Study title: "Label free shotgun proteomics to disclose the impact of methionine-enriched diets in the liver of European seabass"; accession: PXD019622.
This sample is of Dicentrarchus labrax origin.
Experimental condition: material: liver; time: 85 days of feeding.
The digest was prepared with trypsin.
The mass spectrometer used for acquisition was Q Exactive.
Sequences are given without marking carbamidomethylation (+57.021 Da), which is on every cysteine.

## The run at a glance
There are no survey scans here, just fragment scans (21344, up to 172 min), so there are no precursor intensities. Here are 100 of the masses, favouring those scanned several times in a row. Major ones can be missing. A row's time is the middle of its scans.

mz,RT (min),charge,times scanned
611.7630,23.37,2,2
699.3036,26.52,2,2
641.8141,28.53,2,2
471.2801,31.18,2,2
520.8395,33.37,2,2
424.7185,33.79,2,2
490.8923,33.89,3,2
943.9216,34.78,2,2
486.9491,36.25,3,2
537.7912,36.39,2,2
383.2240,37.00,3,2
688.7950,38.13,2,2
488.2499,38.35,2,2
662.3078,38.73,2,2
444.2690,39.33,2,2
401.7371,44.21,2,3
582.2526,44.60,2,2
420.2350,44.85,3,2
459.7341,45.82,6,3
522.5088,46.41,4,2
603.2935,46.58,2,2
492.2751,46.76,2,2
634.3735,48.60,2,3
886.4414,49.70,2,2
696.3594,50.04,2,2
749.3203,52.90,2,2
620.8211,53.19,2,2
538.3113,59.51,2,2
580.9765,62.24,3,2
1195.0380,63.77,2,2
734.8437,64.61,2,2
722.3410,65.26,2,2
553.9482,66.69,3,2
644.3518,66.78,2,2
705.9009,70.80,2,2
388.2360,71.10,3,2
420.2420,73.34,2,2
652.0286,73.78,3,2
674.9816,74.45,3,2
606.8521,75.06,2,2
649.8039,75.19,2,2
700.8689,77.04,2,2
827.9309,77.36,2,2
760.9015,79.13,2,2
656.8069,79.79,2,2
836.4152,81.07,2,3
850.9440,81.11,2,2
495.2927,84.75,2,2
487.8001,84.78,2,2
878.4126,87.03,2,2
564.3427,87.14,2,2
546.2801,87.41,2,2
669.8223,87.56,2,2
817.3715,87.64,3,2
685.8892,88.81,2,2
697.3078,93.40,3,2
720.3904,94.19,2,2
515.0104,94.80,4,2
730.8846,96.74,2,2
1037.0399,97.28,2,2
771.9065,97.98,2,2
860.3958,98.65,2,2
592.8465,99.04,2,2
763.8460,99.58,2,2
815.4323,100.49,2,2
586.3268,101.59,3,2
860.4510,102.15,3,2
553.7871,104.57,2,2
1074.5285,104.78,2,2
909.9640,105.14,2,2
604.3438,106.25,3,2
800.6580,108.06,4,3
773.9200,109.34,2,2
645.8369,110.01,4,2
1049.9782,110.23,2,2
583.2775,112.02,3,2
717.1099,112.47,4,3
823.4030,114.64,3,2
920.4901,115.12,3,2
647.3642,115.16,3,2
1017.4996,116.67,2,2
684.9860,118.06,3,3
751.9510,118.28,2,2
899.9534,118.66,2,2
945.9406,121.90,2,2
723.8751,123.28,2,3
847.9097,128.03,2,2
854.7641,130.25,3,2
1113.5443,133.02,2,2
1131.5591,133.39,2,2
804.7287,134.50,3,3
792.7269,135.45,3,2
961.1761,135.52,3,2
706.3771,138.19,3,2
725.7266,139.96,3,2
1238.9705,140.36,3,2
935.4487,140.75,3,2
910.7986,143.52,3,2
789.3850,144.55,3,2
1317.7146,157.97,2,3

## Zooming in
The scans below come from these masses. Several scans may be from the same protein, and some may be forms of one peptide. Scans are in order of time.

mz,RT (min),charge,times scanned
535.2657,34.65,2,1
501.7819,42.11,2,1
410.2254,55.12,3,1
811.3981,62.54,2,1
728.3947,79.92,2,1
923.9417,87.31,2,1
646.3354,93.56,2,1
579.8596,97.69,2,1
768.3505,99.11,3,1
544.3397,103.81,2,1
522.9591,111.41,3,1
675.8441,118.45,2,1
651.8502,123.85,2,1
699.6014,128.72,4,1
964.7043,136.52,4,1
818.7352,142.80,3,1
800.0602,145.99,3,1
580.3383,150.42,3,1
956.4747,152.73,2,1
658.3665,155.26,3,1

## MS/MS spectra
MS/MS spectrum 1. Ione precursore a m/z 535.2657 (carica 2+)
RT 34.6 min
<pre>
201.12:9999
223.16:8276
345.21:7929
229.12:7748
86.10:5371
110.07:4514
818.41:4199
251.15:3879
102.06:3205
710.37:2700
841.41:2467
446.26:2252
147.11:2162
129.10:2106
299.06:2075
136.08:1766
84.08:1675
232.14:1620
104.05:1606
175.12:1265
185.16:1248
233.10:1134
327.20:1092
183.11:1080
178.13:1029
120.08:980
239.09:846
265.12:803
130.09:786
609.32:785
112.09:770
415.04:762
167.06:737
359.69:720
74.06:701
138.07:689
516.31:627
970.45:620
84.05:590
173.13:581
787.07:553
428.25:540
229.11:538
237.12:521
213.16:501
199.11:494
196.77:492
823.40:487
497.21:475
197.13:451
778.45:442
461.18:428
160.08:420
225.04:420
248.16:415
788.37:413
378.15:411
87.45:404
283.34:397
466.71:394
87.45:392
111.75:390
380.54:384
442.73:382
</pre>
Sequence: VEMTYTPTK (0.99)
Protein: Isocitrate dehydrogenase [NADP] (idh1, A0A8C4IYQ0)
Ions assigned:
201.12,a2
345.21,y3
229.12,b2
102.06,imm(E)
710.37,y6
841.41,y7
446.26,y4
147.11,y1
129.10,y1-H2O
136.08,imm(Y)
84.08,imm(K-NH3)
104.05,imm(M)
233.10,MT internal
327.20,y3-H2O
265.12,TY internal
130.09,y1-NH3
609.32,y5
74.06,imm(T)
970.45,y8
84.05,imm(E-H2O)
428.25,y4-H2O
237.12,TY-CO internal
199.11,TP internal
823.40,y7-H2O
497.21,MTYT internal
248.16,y2

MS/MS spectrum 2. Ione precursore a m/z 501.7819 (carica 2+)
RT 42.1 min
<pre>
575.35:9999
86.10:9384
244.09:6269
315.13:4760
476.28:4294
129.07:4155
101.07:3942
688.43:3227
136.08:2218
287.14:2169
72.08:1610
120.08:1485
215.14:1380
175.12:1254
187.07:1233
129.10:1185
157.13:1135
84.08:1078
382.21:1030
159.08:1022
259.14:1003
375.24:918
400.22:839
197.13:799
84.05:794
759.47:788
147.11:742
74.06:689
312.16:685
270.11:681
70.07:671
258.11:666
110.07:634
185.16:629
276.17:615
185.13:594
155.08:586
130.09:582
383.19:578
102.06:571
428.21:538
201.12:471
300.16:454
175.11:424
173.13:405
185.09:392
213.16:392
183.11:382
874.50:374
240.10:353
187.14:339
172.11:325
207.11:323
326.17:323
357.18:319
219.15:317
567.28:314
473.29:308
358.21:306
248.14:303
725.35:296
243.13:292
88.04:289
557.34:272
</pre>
Sequence: GADAIVTVTR (0.99)
Protein: Ketimine reductase mu-crystallin (CRYM, E6ZGP4)
Ions assigned:
575.35,y5
86.10,imm(L/I)
244.09,b3
315.13,b4
476.28,y4
129.07,b2
101.07,a2
688.43,y6
287.14,a4
72.08,imm(V)
175.12,y1
187.07,AD internal
157.13,AI-CO internal
159.08,AD-CO internal
259.14,y2-NH3
375.24,y3
400.22,a5
759.47,y7
74.06,imm(T)
258.11,ADA internal
185.16,IV-CO internal
276.17,y2
185.13,AI internal
428.21,b5
201.12,VT internal
300.16,DAI internal
173.13,VT-CO internal
213.16,IV internal
183.11,VT-H2O internal
874.50,y8
358.21,y3-NH3
88.04,imm(D)
557.34,y5-H2O

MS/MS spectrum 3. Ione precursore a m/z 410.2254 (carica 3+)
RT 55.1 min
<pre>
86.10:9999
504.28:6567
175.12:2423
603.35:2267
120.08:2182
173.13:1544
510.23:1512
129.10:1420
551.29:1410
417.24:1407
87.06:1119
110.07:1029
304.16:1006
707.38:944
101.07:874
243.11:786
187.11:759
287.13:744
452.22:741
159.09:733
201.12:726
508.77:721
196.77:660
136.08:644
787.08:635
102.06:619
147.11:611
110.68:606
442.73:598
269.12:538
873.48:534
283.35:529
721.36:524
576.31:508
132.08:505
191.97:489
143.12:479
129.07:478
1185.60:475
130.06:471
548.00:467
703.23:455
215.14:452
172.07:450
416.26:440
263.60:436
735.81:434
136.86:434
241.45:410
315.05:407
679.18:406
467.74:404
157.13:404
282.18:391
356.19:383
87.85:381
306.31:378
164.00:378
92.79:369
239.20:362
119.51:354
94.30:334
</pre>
Sequence: AGNLGGGVVSIER (0.99)
Protein: Large ribosomal subunit protein eL22 (LOC127377832, A0A8C4I360)
Ions assigned:
86.10,imm(L/I)
504.28,y4
175.12,y1
603.35,y5
173.13,SI-CO internal
510.23,b7-NH3
417.24,y3
87.06,imm(N)
304.16,y2
707.38,b9-H2O
101.07,a2
243.11,b3
187.11,VS internal
287.13,y2-NH3
452.22,b6-H2O
201.12,SI internal
102.06,imm(E)
873.48,y9
129.07,b2
172.07,GN internal
356.19,b4

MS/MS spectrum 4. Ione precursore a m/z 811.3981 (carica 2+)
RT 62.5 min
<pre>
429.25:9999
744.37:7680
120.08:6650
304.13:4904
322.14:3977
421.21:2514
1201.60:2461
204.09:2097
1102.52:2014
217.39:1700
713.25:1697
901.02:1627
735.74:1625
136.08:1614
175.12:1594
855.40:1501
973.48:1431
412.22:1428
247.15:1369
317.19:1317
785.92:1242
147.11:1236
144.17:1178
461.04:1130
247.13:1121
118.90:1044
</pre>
Sequence: SSFVVETQPSMPQGK (0.99)
Protein: Signal transducer and activator of transcription (stat2, A0A8C4DIS3)
Ions assigned:
429.25,y4
744.37,y7
120.08,imm(F)
304.13,b3-H2O
322.14,b3
421.21,b4
1201.60,y11
1102.52,y10
855.40,y8-NH3
973.48,y9
412.22,y4-NH3
247.15,FV internal
147.11,y1

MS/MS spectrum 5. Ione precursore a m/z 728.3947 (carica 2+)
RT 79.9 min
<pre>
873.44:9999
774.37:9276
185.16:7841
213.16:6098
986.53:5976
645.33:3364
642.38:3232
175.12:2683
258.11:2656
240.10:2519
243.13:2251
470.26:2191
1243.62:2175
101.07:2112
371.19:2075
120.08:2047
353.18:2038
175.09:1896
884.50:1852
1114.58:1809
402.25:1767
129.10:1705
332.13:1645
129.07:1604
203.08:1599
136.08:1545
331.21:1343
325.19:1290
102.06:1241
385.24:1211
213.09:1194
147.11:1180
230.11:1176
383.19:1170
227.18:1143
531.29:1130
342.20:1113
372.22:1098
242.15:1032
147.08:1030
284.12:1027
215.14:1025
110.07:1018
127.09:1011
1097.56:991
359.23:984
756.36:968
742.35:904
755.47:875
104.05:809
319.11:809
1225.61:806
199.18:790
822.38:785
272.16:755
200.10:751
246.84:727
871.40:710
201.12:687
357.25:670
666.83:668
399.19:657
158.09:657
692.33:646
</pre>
Sequence: VLEQLVENEAGVR (0.99)
Protein: Interferon regulatory factor 3 (IRF3, E6ZH22)
Ions assigned:
873.44,y8
774.37,y7
185.16,a2
213.16,b2
986.53,y9
645.33,y6
175.12,y1
258.11,EQ internal
240.10,EQ-H2O internal
243.13,LE internal
470.26,b4
1243.62,y11
101.07,imm(Q)
371.19,LEQ internal
353.18,LEQ-H2O internal
1114.58,y10
402.25,y4
129.07,AG internal
331.21,y3
102.06,imm(E)
230.11,EQ-CO internal
531.29,y5
342.20,b3
242.15,QL internal
215.14,LE-CO internal
1097.56,y10-NH3
756.36,y7-H2O
1225.61,y11-H2O
158.09,y1-NH3

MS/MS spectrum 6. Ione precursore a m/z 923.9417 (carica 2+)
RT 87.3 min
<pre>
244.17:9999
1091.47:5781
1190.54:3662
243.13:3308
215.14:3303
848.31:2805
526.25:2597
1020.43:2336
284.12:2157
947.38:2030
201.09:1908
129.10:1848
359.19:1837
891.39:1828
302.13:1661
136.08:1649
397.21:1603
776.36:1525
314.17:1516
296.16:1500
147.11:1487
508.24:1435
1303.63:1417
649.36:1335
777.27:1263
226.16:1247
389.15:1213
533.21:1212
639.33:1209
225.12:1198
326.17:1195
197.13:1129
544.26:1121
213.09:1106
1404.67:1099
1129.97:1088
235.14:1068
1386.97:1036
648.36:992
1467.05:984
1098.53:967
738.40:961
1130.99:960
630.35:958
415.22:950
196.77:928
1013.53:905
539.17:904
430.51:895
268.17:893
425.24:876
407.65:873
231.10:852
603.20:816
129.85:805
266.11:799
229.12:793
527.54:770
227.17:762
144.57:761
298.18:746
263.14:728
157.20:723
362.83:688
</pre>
Sequence: ELAETLVAEDGSCIDPK (0.99)
Protein: Clustered mitochondria protein homolog (cluha, A0A8C4E7M5)
Ions assigned:
244.17,y2
1091.47,y10
1190.54,y11
243.13,b2
215.14,a2
526.25,b5-H2O
1020.43,y9
284.12,AET-H2O internal
201.09,AE internal
129.10,y1-H2O
359.19,y3
891.39,y8
302.13,AET internal
776.36,y7
314.17,b3
296.16,b3-H2O
147.11,y1
1303.63,y12
226.16,y2-H2O
389.15,CID internal
639.33,b6-H2O
225.12,b2-H2O
326.17,IDP internal
544.26,b5
213.09,DP internal
1404.67,y13
738.40,b7-H2O
415.22,LAET internal
231.10,ET internal
229.12,ID internal

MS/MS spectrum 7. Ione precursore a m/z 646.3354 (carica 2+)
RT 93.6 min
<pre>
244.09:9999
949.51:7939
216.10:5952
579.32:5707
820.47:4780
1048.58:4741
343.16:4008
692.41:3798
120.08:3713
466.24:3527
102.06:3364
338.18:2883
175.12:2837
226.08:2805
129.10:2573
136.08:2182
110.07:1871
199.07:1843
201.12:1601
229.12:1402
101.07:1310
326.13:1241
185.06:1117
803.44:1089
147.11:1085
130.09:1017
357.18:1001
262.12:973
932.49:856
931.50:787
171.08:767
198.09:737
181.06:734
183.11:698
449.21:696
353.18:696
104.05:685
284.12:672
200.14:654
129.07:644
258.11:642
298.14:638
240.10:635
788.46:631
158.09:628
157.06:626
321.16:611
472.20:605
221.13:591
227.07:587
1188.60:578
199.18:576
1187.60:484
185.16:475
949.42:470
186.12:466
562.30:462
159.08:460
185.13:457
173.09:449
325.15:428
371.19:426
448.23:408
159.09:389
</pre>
Sequence: NEVEQLLQYR (0.99)
Protein: Ketimine reductase mu-crystallin (CRYM, E6ZGP4)
Ions assigned:
244.09,b2
949.51,y7
216.10,a2
579.32,y4
820.47,y6
1048.58,y8
343.16,b3
692.41,y5
466.24,y3
102.06,imm(E)
338.18,y2
175.12,y1
226.08,b2-H2O
136.08,imm(Y)
201.12,EV-CO internal
229.12,EV internal
101.07,imm(Q)
326.13,b3-NH3
803.44,y6-NH3
357.18,VEQ internal
932.49,y7-NH3
931.50,y7-H2O
449.21,y3-NH3
353.18,EQL-H2O internal
258.11,EQ internal
240.10,EQ-H2O internal
158.09,y1-NH3
321.16,y2-NH3
472.20,b4
227.07,b2-NH3
562.30,y4-NH3
325.15,b3-H2O
371.19,EQL internal
448.23,y3-H2O

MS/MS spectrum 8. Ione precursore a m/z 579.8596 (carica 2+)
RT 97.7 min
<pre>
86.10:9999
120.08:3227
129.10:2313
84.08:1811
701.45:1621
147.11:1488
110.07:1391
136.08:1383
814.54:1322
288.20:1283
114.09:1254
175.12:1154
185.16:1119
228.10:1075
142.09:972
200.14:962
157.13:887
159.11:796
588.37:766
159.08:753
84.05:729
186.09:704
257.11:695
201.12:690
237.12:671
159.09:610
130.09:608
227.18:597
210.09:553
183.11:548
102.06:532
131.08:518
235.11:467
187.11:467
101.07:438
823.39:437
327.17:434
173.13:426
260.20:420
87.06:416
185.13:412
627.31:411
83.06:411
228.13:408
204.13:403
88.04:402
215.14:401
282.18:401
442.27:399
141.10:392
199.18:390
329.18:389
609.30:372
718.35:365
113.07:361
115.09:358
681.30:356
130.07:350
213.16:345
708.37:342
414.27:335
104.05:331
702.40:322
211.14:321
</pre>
Sequence: ASSVILNTLLK (0.99)
Protein: HEAT repeat-containing protein 7A (mroh1, A0A8C4DB04)
Ions assigned:
86.10,imm(L/I)
129.10,y1-H2O
84.08,imm(K-NH3)
701.45,y6
147.11,y1
814.54,y7
228.10,b3-H2O
588.37,y5
159.08,b2
130.09,y1-NH3
131.08,a2
327.17,b4-H2O
260.20,y2
87.06,imm(N)
442.27,ILNT internal
329.18,LNT internal

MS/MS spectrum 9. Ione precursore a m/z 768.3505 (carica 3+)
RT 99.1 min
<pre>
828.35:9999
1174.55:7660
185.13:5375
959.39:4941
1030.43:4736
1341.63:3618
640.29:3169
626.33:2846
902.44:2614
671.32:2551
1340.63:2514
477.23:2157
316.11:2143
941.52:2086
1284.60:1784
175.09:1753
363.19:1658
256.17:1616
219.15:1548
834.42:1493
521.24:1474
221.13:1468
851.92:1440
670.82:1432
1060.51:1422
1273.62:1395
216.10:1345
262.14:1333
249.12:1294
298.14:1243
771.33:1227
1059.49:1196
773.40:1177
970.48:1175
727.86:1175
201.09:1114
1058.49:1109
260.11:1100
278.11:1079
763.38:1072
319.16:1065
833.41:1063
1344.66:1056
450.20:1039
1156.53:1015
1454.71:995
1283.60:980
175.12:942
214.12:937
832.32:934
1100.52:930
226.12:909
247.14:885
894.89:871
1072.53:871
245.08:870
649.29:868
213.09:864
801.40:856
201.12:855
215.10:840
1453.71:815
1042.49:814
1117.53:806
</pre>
Sequence: FVIHEFEGTGGVAMGMYNTDK (0.99)
Protein: Isocitrate dehydrogenase [NADP] (idh1, A0A8C4IYQ0)
Ions assigned:
828.35,y7
1174.55,b11
959.39,y8
1030.43,y9
640.29,y5
626.33,b5
902.44,b7
477.23,y4
363.19,y3
219.15,a2
1060.51,b9
1273.62,b12
216.10,NT internal
262.14,y2
771.33,y6
773.40,b6
260.11,AMG internal
278.11,YN internal
1344.66,b13
1156.53,b11-H2O
214.12,GGV internal
247.14,b2
894.89,y17-H2O++
1042.49,b9-H2O
1117.53,b10

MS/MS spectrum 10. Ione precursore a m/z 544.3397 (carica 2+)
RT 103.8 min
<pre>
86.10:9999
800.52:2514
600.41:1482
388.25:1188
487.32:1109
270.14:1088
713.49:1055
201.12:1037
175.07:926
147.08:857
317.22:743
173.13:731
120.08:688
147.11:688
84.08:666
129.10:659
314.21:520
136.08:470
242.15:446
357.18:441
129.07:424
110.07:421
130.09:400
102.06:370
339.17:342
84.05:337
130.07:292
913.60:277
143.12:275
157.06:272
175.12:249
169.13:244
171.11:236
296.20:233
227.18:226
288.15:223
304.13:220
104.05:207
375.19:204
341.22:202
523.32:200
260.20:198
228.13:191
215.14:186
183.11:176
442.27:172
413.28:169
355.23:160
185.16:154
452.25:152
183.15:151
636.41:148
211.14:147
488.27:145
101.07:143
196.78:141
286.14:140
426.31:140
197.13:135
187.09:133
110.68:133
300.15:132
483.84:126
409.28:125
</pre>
Sequence: TVSVTINLIK (0.60); else TVVSTINLIK (0.15)
The order of two neighbouring residues is in doubt.
Ions assigned (best match):
86.10,imm(L/I)
800.52,y7
600.41,y5
487.32,y4
270.14,b3-H2O
201.12,b2
173.13,a2
147.11,y1
84.08,imm(K-NH3)
129.10,y1-H2O
314.21,VTI internal
130.09,y1-NH3
296.20,VTI-H2O internal
227.18,LI internal
288.15,b3
341.22,INL internal
260.20,y2
228.13,IN internal
215.14,TI internal
183.11,b2-H2O
442.27,TINL internal
488.27,b5
197.13,TI-H2O internal

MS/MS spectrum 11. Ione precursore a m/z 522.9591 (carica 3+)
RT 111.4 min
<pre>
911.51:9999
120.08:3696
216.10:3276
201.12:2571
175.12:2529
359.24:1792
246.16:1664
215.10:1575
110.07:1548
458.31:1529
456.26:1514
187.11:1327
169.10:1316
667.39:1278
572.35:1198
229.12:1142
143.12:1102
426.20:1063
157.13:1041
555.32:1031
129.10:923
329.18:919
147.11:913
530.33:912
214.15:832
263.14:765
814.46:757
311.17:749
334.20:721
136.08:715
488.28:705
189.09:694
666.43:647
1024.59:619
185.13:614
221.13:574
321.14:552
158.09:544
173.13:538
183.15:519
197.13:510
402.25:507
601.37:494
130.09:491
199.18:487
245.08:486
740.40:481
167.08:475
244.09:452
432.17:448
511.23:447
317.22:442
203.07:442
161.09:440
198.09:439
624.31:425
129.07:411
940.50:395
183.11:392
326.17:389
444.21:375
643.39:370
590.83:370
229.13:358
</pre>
Sequence: VDLSQIPFHEIIR (0.99)
Protein: Signal transducer and activator of transcription (stat2, A0A8C4DIS3)
Ions assigned:
911.51,y7
120.08,imm(F)
216.10,SQ internal
201.12,LS internal
175.12,y1
215.10,b2
110.07,imm(H)
456.26,y7++
187.11,a2
667.39,y5
229.12,DL internal
329.18,LSQ internal
530.33,y4
814.46,y6
311.17,LSQ-H2O internal
334.20,y5++
1024.59,y8
158.09,y1-NH3
173.13,LS-CO internal
511.23,PFHE internal
198.09,SQ-H2O internal
624.31,PFHEI internal
183.11,LS-H2O internal
444.21,DLSQ internal

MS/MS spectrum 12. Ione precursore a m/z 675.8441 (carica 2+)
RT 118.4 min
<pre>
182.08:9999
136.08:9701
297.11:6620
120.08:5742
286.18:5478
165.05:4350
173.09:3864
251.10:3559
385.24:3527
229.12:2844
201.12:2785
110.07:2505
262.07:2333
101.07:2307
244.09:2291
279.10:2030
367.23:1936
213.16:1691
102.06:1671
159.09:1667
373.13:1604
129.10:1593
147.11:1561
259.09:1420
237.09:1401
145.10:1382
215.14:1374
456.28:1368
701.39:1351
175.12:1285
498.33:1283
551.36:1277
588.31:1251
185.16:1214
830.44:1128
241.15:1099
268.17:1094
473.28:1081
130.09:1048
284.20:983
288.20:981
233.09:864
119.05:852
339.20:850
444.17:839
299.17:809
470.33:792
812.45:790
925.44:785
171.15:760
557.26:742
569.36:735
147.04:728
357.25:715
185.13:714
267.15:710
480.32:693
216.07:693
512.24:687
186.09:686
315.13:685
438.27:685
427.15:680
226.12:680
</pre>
Sequence: TLAALVDFCQGR (0.30)
Protein: Tubulin gamma complex component 3 (tubgcp3, A0A8C4ISA3), if the peptide is right
Ions assigned:
120.08,imm(F)
286.18,b3
101.07,imm(Q)
215.14,b2
175.12,y1
551.36,b6-H2O
268.17,b3-H2O
339.20,b4-H2O
569.36,b6

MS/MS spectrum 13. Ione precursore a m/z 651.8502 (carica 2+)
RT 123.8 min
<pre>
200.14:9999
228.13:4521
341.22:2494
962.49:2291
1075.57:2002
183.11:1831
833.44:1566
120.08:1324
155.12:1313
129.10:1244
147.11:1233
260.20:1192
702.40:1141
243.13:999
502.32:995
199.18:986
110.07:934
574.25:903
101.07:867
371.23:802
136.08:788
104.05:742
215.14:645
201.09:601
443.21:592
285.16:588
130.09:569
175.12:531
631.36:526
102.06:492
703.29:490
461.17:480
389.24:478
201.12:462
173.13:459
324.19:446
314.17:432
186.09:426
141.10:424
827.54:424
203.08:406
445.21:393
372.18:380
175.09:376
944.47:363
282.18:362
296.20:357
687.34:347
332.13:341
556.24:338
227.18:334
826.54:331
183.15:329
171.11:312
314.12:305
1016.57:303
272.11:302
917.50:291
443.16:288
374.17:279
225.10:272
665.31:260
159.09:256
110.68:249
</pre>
Sequence: NLIEMAELEIK (0.99)
Protein: Sorting nexin 5 (A0A8C4DFI5)
Ions assigned:
200.14,a2
228.13,b2
341.22,b3
962.49,y8
1075.57,y9
833.44,y7
129.10,y1-H2O
147.11,y1
260.20,y2
702.40,y6
243.13,IE internal
502.32,y4
199.18,LI-CO internal
371.23,y3-H2O
104.05,imm(M)
215.14,IE-CO internal
201.09,AE internal
443.21,AELE internal
130.09,y1-NH3
631.36,y5
102.06,imm(E)
461.17,EMAE internal
389.24,y3
324.19,b3-NH3
314.17,AEL internal
203.08,MA internal
445.21,IEMA internal
372.18,ELE internal
175.09,MA-CO internal
944.47,y8-H2O
332.13,EMA internal
227.18,LI internal
314.12,EMA-H2O internal
374.17,IEM internal

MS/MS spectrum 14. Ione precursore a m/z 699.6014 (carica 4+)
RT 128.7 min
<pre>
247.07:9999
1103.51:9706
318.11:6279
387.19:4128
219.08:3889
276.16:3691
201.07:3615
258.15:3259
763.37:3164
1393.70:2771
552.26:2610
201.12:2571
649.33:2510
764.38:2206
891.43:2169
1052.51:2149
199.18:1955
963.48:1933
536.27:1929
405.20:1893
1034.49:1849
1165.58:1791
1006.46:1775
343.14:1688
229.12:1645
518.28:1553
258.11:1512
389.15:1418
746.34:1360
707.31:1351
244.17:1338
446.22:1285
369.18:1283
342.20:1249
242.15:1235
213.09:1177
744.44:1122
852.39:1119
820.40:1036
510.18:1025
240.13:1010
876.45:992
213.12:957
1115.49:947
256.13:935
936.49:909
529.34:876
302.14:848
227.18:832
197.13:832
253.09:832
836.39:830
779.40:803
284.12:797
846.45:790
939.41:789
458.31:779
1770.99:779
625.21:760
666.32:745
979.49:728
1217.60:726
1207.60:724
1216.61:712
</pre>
Sequence: SVSVDLNHDASLLIDIPDALCERDK (0.90)
Protein: Sorting nexin 5 (A0A8C4DFI5)
Ions assigned:
1103.51,y9
387.19,DASL internal
552.26,y9++
891.43,y7
963.48,y17-H2O++
1006.46,y8
707.31,y5
446.22,y7++
342.20,LID internal
820.40,y6
256.13,b3-H2O
302.14,SVD internal
779.40,y13++
284.12,PDA internal
666.32,y11++
979.49,b19-H2O++
1217.60,y10 isotope
1216.61,y10

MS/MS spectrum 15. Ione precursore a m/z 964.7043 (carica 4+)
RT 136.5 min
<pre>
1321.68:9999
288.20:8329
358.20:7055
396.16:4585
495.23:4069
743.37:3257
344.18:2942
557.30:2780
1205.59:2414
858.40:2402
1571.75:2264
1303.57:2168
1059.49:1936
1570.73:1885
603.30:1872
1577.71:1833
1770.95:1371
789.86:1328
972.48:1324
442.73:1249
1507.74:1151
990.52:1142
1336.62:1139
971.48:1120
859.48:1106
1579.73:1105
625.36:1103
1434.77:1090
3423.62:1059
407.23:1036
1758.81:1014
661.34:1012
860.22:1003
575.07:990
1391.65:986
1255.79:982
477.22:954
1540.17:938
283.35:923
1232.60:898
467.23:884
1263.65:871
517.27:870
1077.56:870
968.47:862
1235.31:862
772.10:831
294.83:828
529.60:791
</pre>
Sequence: TLEVEIEQGVRDEMEYPFIGEGEPHIDGEPGDLR (0.90)
Protein: DnaJ homolog subfamily B member 11 (dnajb11, A0A8C4P1G2)
Ions assigned:
288.20,y2
743.37,y7
344.18,b3
557.30,y5
1205.59,y11
858.40,y8
603.30,y11++
1577.71,y15
972.48,y9 isotope
971.48,y9
1758.81,b15
1391.65,y13

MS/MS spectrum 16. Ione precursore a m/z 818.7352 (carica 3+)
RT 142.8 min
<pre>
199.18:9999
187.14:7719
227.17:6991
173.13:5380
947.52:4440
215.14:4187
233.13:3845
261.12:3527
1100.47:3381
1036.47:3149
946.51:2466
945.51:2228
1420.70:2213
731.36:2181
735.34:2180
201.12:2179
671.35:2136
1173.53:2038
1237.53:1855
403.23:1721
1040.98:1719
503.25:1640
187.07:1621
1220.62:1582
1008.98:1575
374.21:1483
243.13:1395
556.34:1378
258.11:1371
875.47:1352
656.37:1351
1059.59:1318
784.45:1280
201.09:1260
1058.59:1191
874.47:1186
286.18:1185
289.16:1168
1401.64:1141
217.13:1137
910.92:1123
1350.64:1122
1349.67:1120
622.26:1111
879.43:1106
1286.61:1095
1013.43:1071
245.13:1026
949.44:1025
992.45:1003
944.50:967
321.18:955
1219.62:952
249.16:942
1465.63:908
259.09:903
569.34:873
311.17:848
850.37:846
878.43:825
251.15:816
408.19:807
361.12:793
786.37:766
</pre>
Sequence: LIFPYLELDLHSYDLGM(+15.99)ENR (0.99)
Protein: Isocitrate dehydrogenase [NADP] (idh1, A0A8C4IYQ0)
Ions assigned:
199.18,a2
227.17,b2
1100.47,y9
1036.47,y9-CH4SO
731.36,PYLELD internal
735.34,y6
671.35,y6-CH4SO
1173.53,y10-CH4SO
1237.53,y10
1040.98,y17++
503.25,PYLE internal
1008.98,y17-CH4SO++
374.21,PYL internal
289.16,y2
1401.64,y12-CH4SO
910.92,y15++
622.26,y5
1286.61,y11-CH4SO
1013.43,y8
949.44,y8-CH4SO
992.45,y16++
1465.63,y12
850.37,y7
408.19,FPY internal
786.37,y7-CH4SO

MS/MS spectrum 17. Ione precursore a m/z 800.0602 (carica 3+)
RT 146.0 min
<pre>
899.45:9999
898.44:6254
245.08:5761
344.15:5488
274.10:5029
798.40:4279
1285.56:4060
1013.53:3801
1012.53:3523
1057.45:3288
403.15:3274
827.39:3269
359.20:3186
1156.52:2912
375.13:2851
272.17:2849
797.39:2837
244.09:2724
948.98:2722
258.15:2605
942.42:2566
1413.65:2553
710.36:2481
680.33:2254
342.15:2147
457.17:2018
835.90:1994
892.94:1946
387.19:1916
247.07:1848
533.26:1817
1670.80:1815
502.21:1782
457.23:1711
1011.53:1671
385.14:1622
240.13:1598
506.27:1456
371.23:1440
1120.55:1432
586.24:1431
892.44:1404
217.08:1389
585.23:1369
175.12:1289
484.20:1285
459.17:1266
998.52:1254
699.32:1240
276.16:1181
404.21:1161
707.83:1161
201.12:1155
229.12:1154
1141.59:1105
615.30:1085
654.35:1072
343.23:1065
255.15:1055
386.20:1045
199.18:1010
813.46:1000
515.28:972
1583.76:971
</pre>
Sequence: SADEVLISGIKEVDDFFEQEK (0.99)
Protein: Sorting nexin 5 (A0A8C4DFI5)
Ions assigned:
245.08,DE internal
344.15,DEV internal
274.10,b3
1285.56,y10
1057.45,y8
403.15,b4
827.39,y6
1156.52,y9
948.98,y16++
258.15,y2-H2O
942.42,y7
1413.65,y11
680.33,y5
835.90,y14++
892.94,y15++ isotope
387.19,y3-NH3
533.26,y4
1670.80,y14
502.21,b5
457.23,DEVL internal
385.14,b4-H2O
371.23,IKE internal
1120.55,y19++
892.44,y15++
217.08,DE-CO internal
484.20,b5-H2O
459.17,EVDD internal
998.52,y17++
276.16,y2
404.21,y3
201.12,IS internal
229.12,EV internal
615.30,b6
386.20,y3-H2O
1583.76,y13

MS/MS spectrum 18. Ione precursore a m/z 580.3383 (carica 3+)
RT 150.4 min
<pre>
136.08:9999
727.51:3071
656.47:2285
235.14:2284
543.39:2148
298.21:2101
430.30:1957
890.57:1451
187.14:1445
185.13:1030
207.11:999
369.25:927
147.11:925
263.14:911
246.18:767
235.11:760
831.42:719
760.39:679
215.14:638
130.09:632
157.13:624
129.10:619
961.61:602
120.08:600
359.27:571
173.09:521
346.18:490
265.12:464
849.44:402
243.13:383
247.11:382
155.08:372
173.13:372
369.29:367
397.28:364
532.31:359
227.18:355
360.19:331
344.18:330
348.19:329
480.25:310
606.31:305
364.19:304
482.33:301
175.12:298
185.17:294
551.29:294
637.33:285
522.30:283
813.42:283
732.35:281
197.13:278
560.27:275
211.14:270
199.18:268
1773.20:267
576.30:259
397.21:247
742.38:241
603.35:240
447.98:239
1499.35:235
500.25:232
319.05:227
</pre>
Sequence: none found

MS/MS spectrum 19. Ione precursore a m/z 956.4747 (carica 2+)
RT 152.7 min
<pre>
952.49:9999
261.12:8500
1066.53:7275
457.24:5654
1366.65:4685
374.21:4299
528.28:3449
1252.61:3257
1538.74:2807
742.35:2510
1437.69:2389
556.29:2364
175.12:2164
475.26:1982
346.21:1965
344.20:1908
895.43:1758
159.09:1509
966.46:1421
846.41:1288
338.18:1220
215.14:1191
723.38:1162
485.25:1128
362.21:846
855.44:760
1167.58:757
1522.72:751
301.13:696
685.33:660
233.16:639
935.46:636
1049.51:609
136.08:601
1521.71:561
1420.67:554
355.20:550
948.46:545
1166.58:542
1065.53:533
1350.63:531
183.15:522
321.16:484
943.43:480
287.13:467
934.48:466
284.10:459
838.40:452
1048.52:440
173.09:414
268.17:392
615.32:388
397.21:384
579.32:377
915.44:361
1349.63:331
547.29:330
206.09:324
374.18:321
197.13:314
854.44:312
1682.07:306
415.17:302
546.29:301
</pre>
Sequence: (+42.01)-AFITANWNPLGEAFYR (0.99)
Protein: Vacuolar protein sorting-associated protein 16 homolog (vps16, A0A8C4HHC2)
Ions assigned:
952.49,y8
261.12,b2
1066.53,y9
457.24,b4-H2O
1366.65,y11
374.21,b3
528.28,b5-H2O
1252.61,y10
1538.74,y13
742.35,y6
1437.69,y12
556.29,y4
175.12,y1
475.26,b4
346.21,a3
344.20,FIT-H2O internal
159.09,imm(W)
846.41,b7
338.18,y2
215.14,IT internal
485.25,y3
362.21,FIT internal
855.44,y7
1522.72,y13-NH3 isotope
301.13,NW internal
685.33,y5
935.46,y8-NH3
1049.51,y9-NH3
136.08,imm(Y)
1521.71,y13-NH3
1420.67,y12-NH3
1350.63,y11-NH3 isotope
321.16,y2-NH3
943.43,b8-NH3
287.13,TAN internal
934.48,y8-H2O
838.40,y7-NH3
1048.52,y9-H2O
173.09,TA internal
268.17,PLG internal
615.32,PLGEAF internal
397.21,PLGE internal
1349.63,y11-NH3
197.13,IT-H2O internal
415.17,NWN internal
546.29,b5

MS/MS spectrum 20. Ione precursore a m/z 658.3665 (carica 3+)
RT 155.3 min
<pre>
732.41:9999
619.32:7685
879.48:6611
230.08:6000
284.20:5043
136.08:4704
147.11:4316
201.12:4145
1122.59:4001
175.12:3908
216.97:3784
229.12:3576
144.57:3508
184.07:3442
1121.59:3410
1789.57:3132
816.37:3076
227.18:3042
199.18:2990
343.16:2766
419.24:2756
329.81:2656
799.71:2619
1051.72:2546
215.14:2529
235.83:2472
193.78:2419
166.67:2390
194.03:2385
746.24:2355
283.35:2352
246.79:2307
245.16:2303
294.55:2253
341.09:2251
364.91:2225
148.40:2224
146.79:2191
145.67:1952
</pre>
Sequence: NDIGIILINQFIAEMIR (0.99)
Protein: V-type proton ATPase subunit F (drd4-rs, A0A8P4GKB4)
Ions assigned:
732.41,y6
619.32,y5
879.48,y7
230.08,b2
284.20,IGI internal
1122.59,y9 isotope
175.12,y1
1121.59,y9
343.16,b3
419.24,y3

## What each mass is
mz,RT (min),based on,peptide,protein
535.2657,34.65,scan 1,VEMTYTPTK,idh1
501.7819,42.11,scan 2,GADAIVTVTR,CRYM
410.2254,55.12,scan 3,AGNLGGGVVSIER,Large ribosomal subunit protein eL22 (A0A8C4I360)
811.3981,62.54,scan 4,SSFVVETQPSMPQGK,stat2
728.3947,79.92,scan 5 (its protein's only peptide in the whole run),VLEQLVENEAGVR,IRF3 (rests on one peptide)
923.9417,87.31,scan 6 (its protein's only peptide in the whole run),ELAETLVAEDGSCIDPK,cluha (rests on one peptide)
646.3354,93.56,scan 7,NEVEQLLQYR,CRYM
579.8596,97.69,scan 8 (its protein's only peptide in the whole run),ASSVILNTLLK,mroh1 (rests on one peptide)
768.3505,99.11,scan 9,FVIHEFEGTGGVAMGMYNTDK,idh1
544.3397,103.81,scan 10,TVSVTINLIK (uncertain),-
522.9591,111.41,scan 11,VDLSQIPFHEIIR,stat2
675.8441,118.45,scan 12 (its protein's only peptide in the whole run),TLAALVDFCQGR (only a guess),"tubgcp3, if the peptide is right (rests on one peptide)"
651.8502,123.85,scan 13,NLIEMAELEIK,Sorting nexin 5 (A0A8C4DFI5)
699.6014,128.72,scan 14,SVSVDLNHDASLLIDIPDALCERDK,Sorting nexin 5 (A0A8C4DFI5)
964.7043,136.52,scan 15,TLEVEIEQGVRDEMEYPFIGEGEPHIDGEPGDLR,dnajb11
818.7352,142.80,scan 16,LIFPYLELDLHSYDLGM(+15.99)ENR,idh1
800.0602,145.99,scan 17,SADEVLISGIKEVDDFFEQEK,Sorting nexin 5 (A0A8C4DFI5)
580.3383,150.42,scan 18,unlabelled,-
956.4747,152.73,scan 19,(+42.01)-AFITANWNPLGEAFYR,vps16
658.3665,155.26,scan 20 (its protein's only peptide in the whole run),NDIGIILINQFIAEMIR,drd4-rs (rests on one peptide)

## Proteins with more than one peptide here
- Scans 1, 9 and 16: 3 peptides of Isocitrate dehydrogenase [NADP] (idh1, A0A8C4IYQ0). These scans cover residues 47-66, 169-177 and 183-203 of its 431 residues.
- Scans 2 and 7: 2 peptides of Ketimine reductase mu-crystallin (CRYM, E6ZGP4). These scans cover residues 11-20 and 195-204 of its 315 residues.
- Scans 4 and 11: 2 peptides of Signal transducer and activator of transcription (stat2, A0A8C4DIS3). These scans cover residues 312-326 and 628-640 of its 798 residues.
- Scans 13, 14 and 17: 3 peptides of Sorting nexin 5 (A0A8C4DFI5). These scans cover residues 73-97, 246-266 and 428-438 of its 457 residues.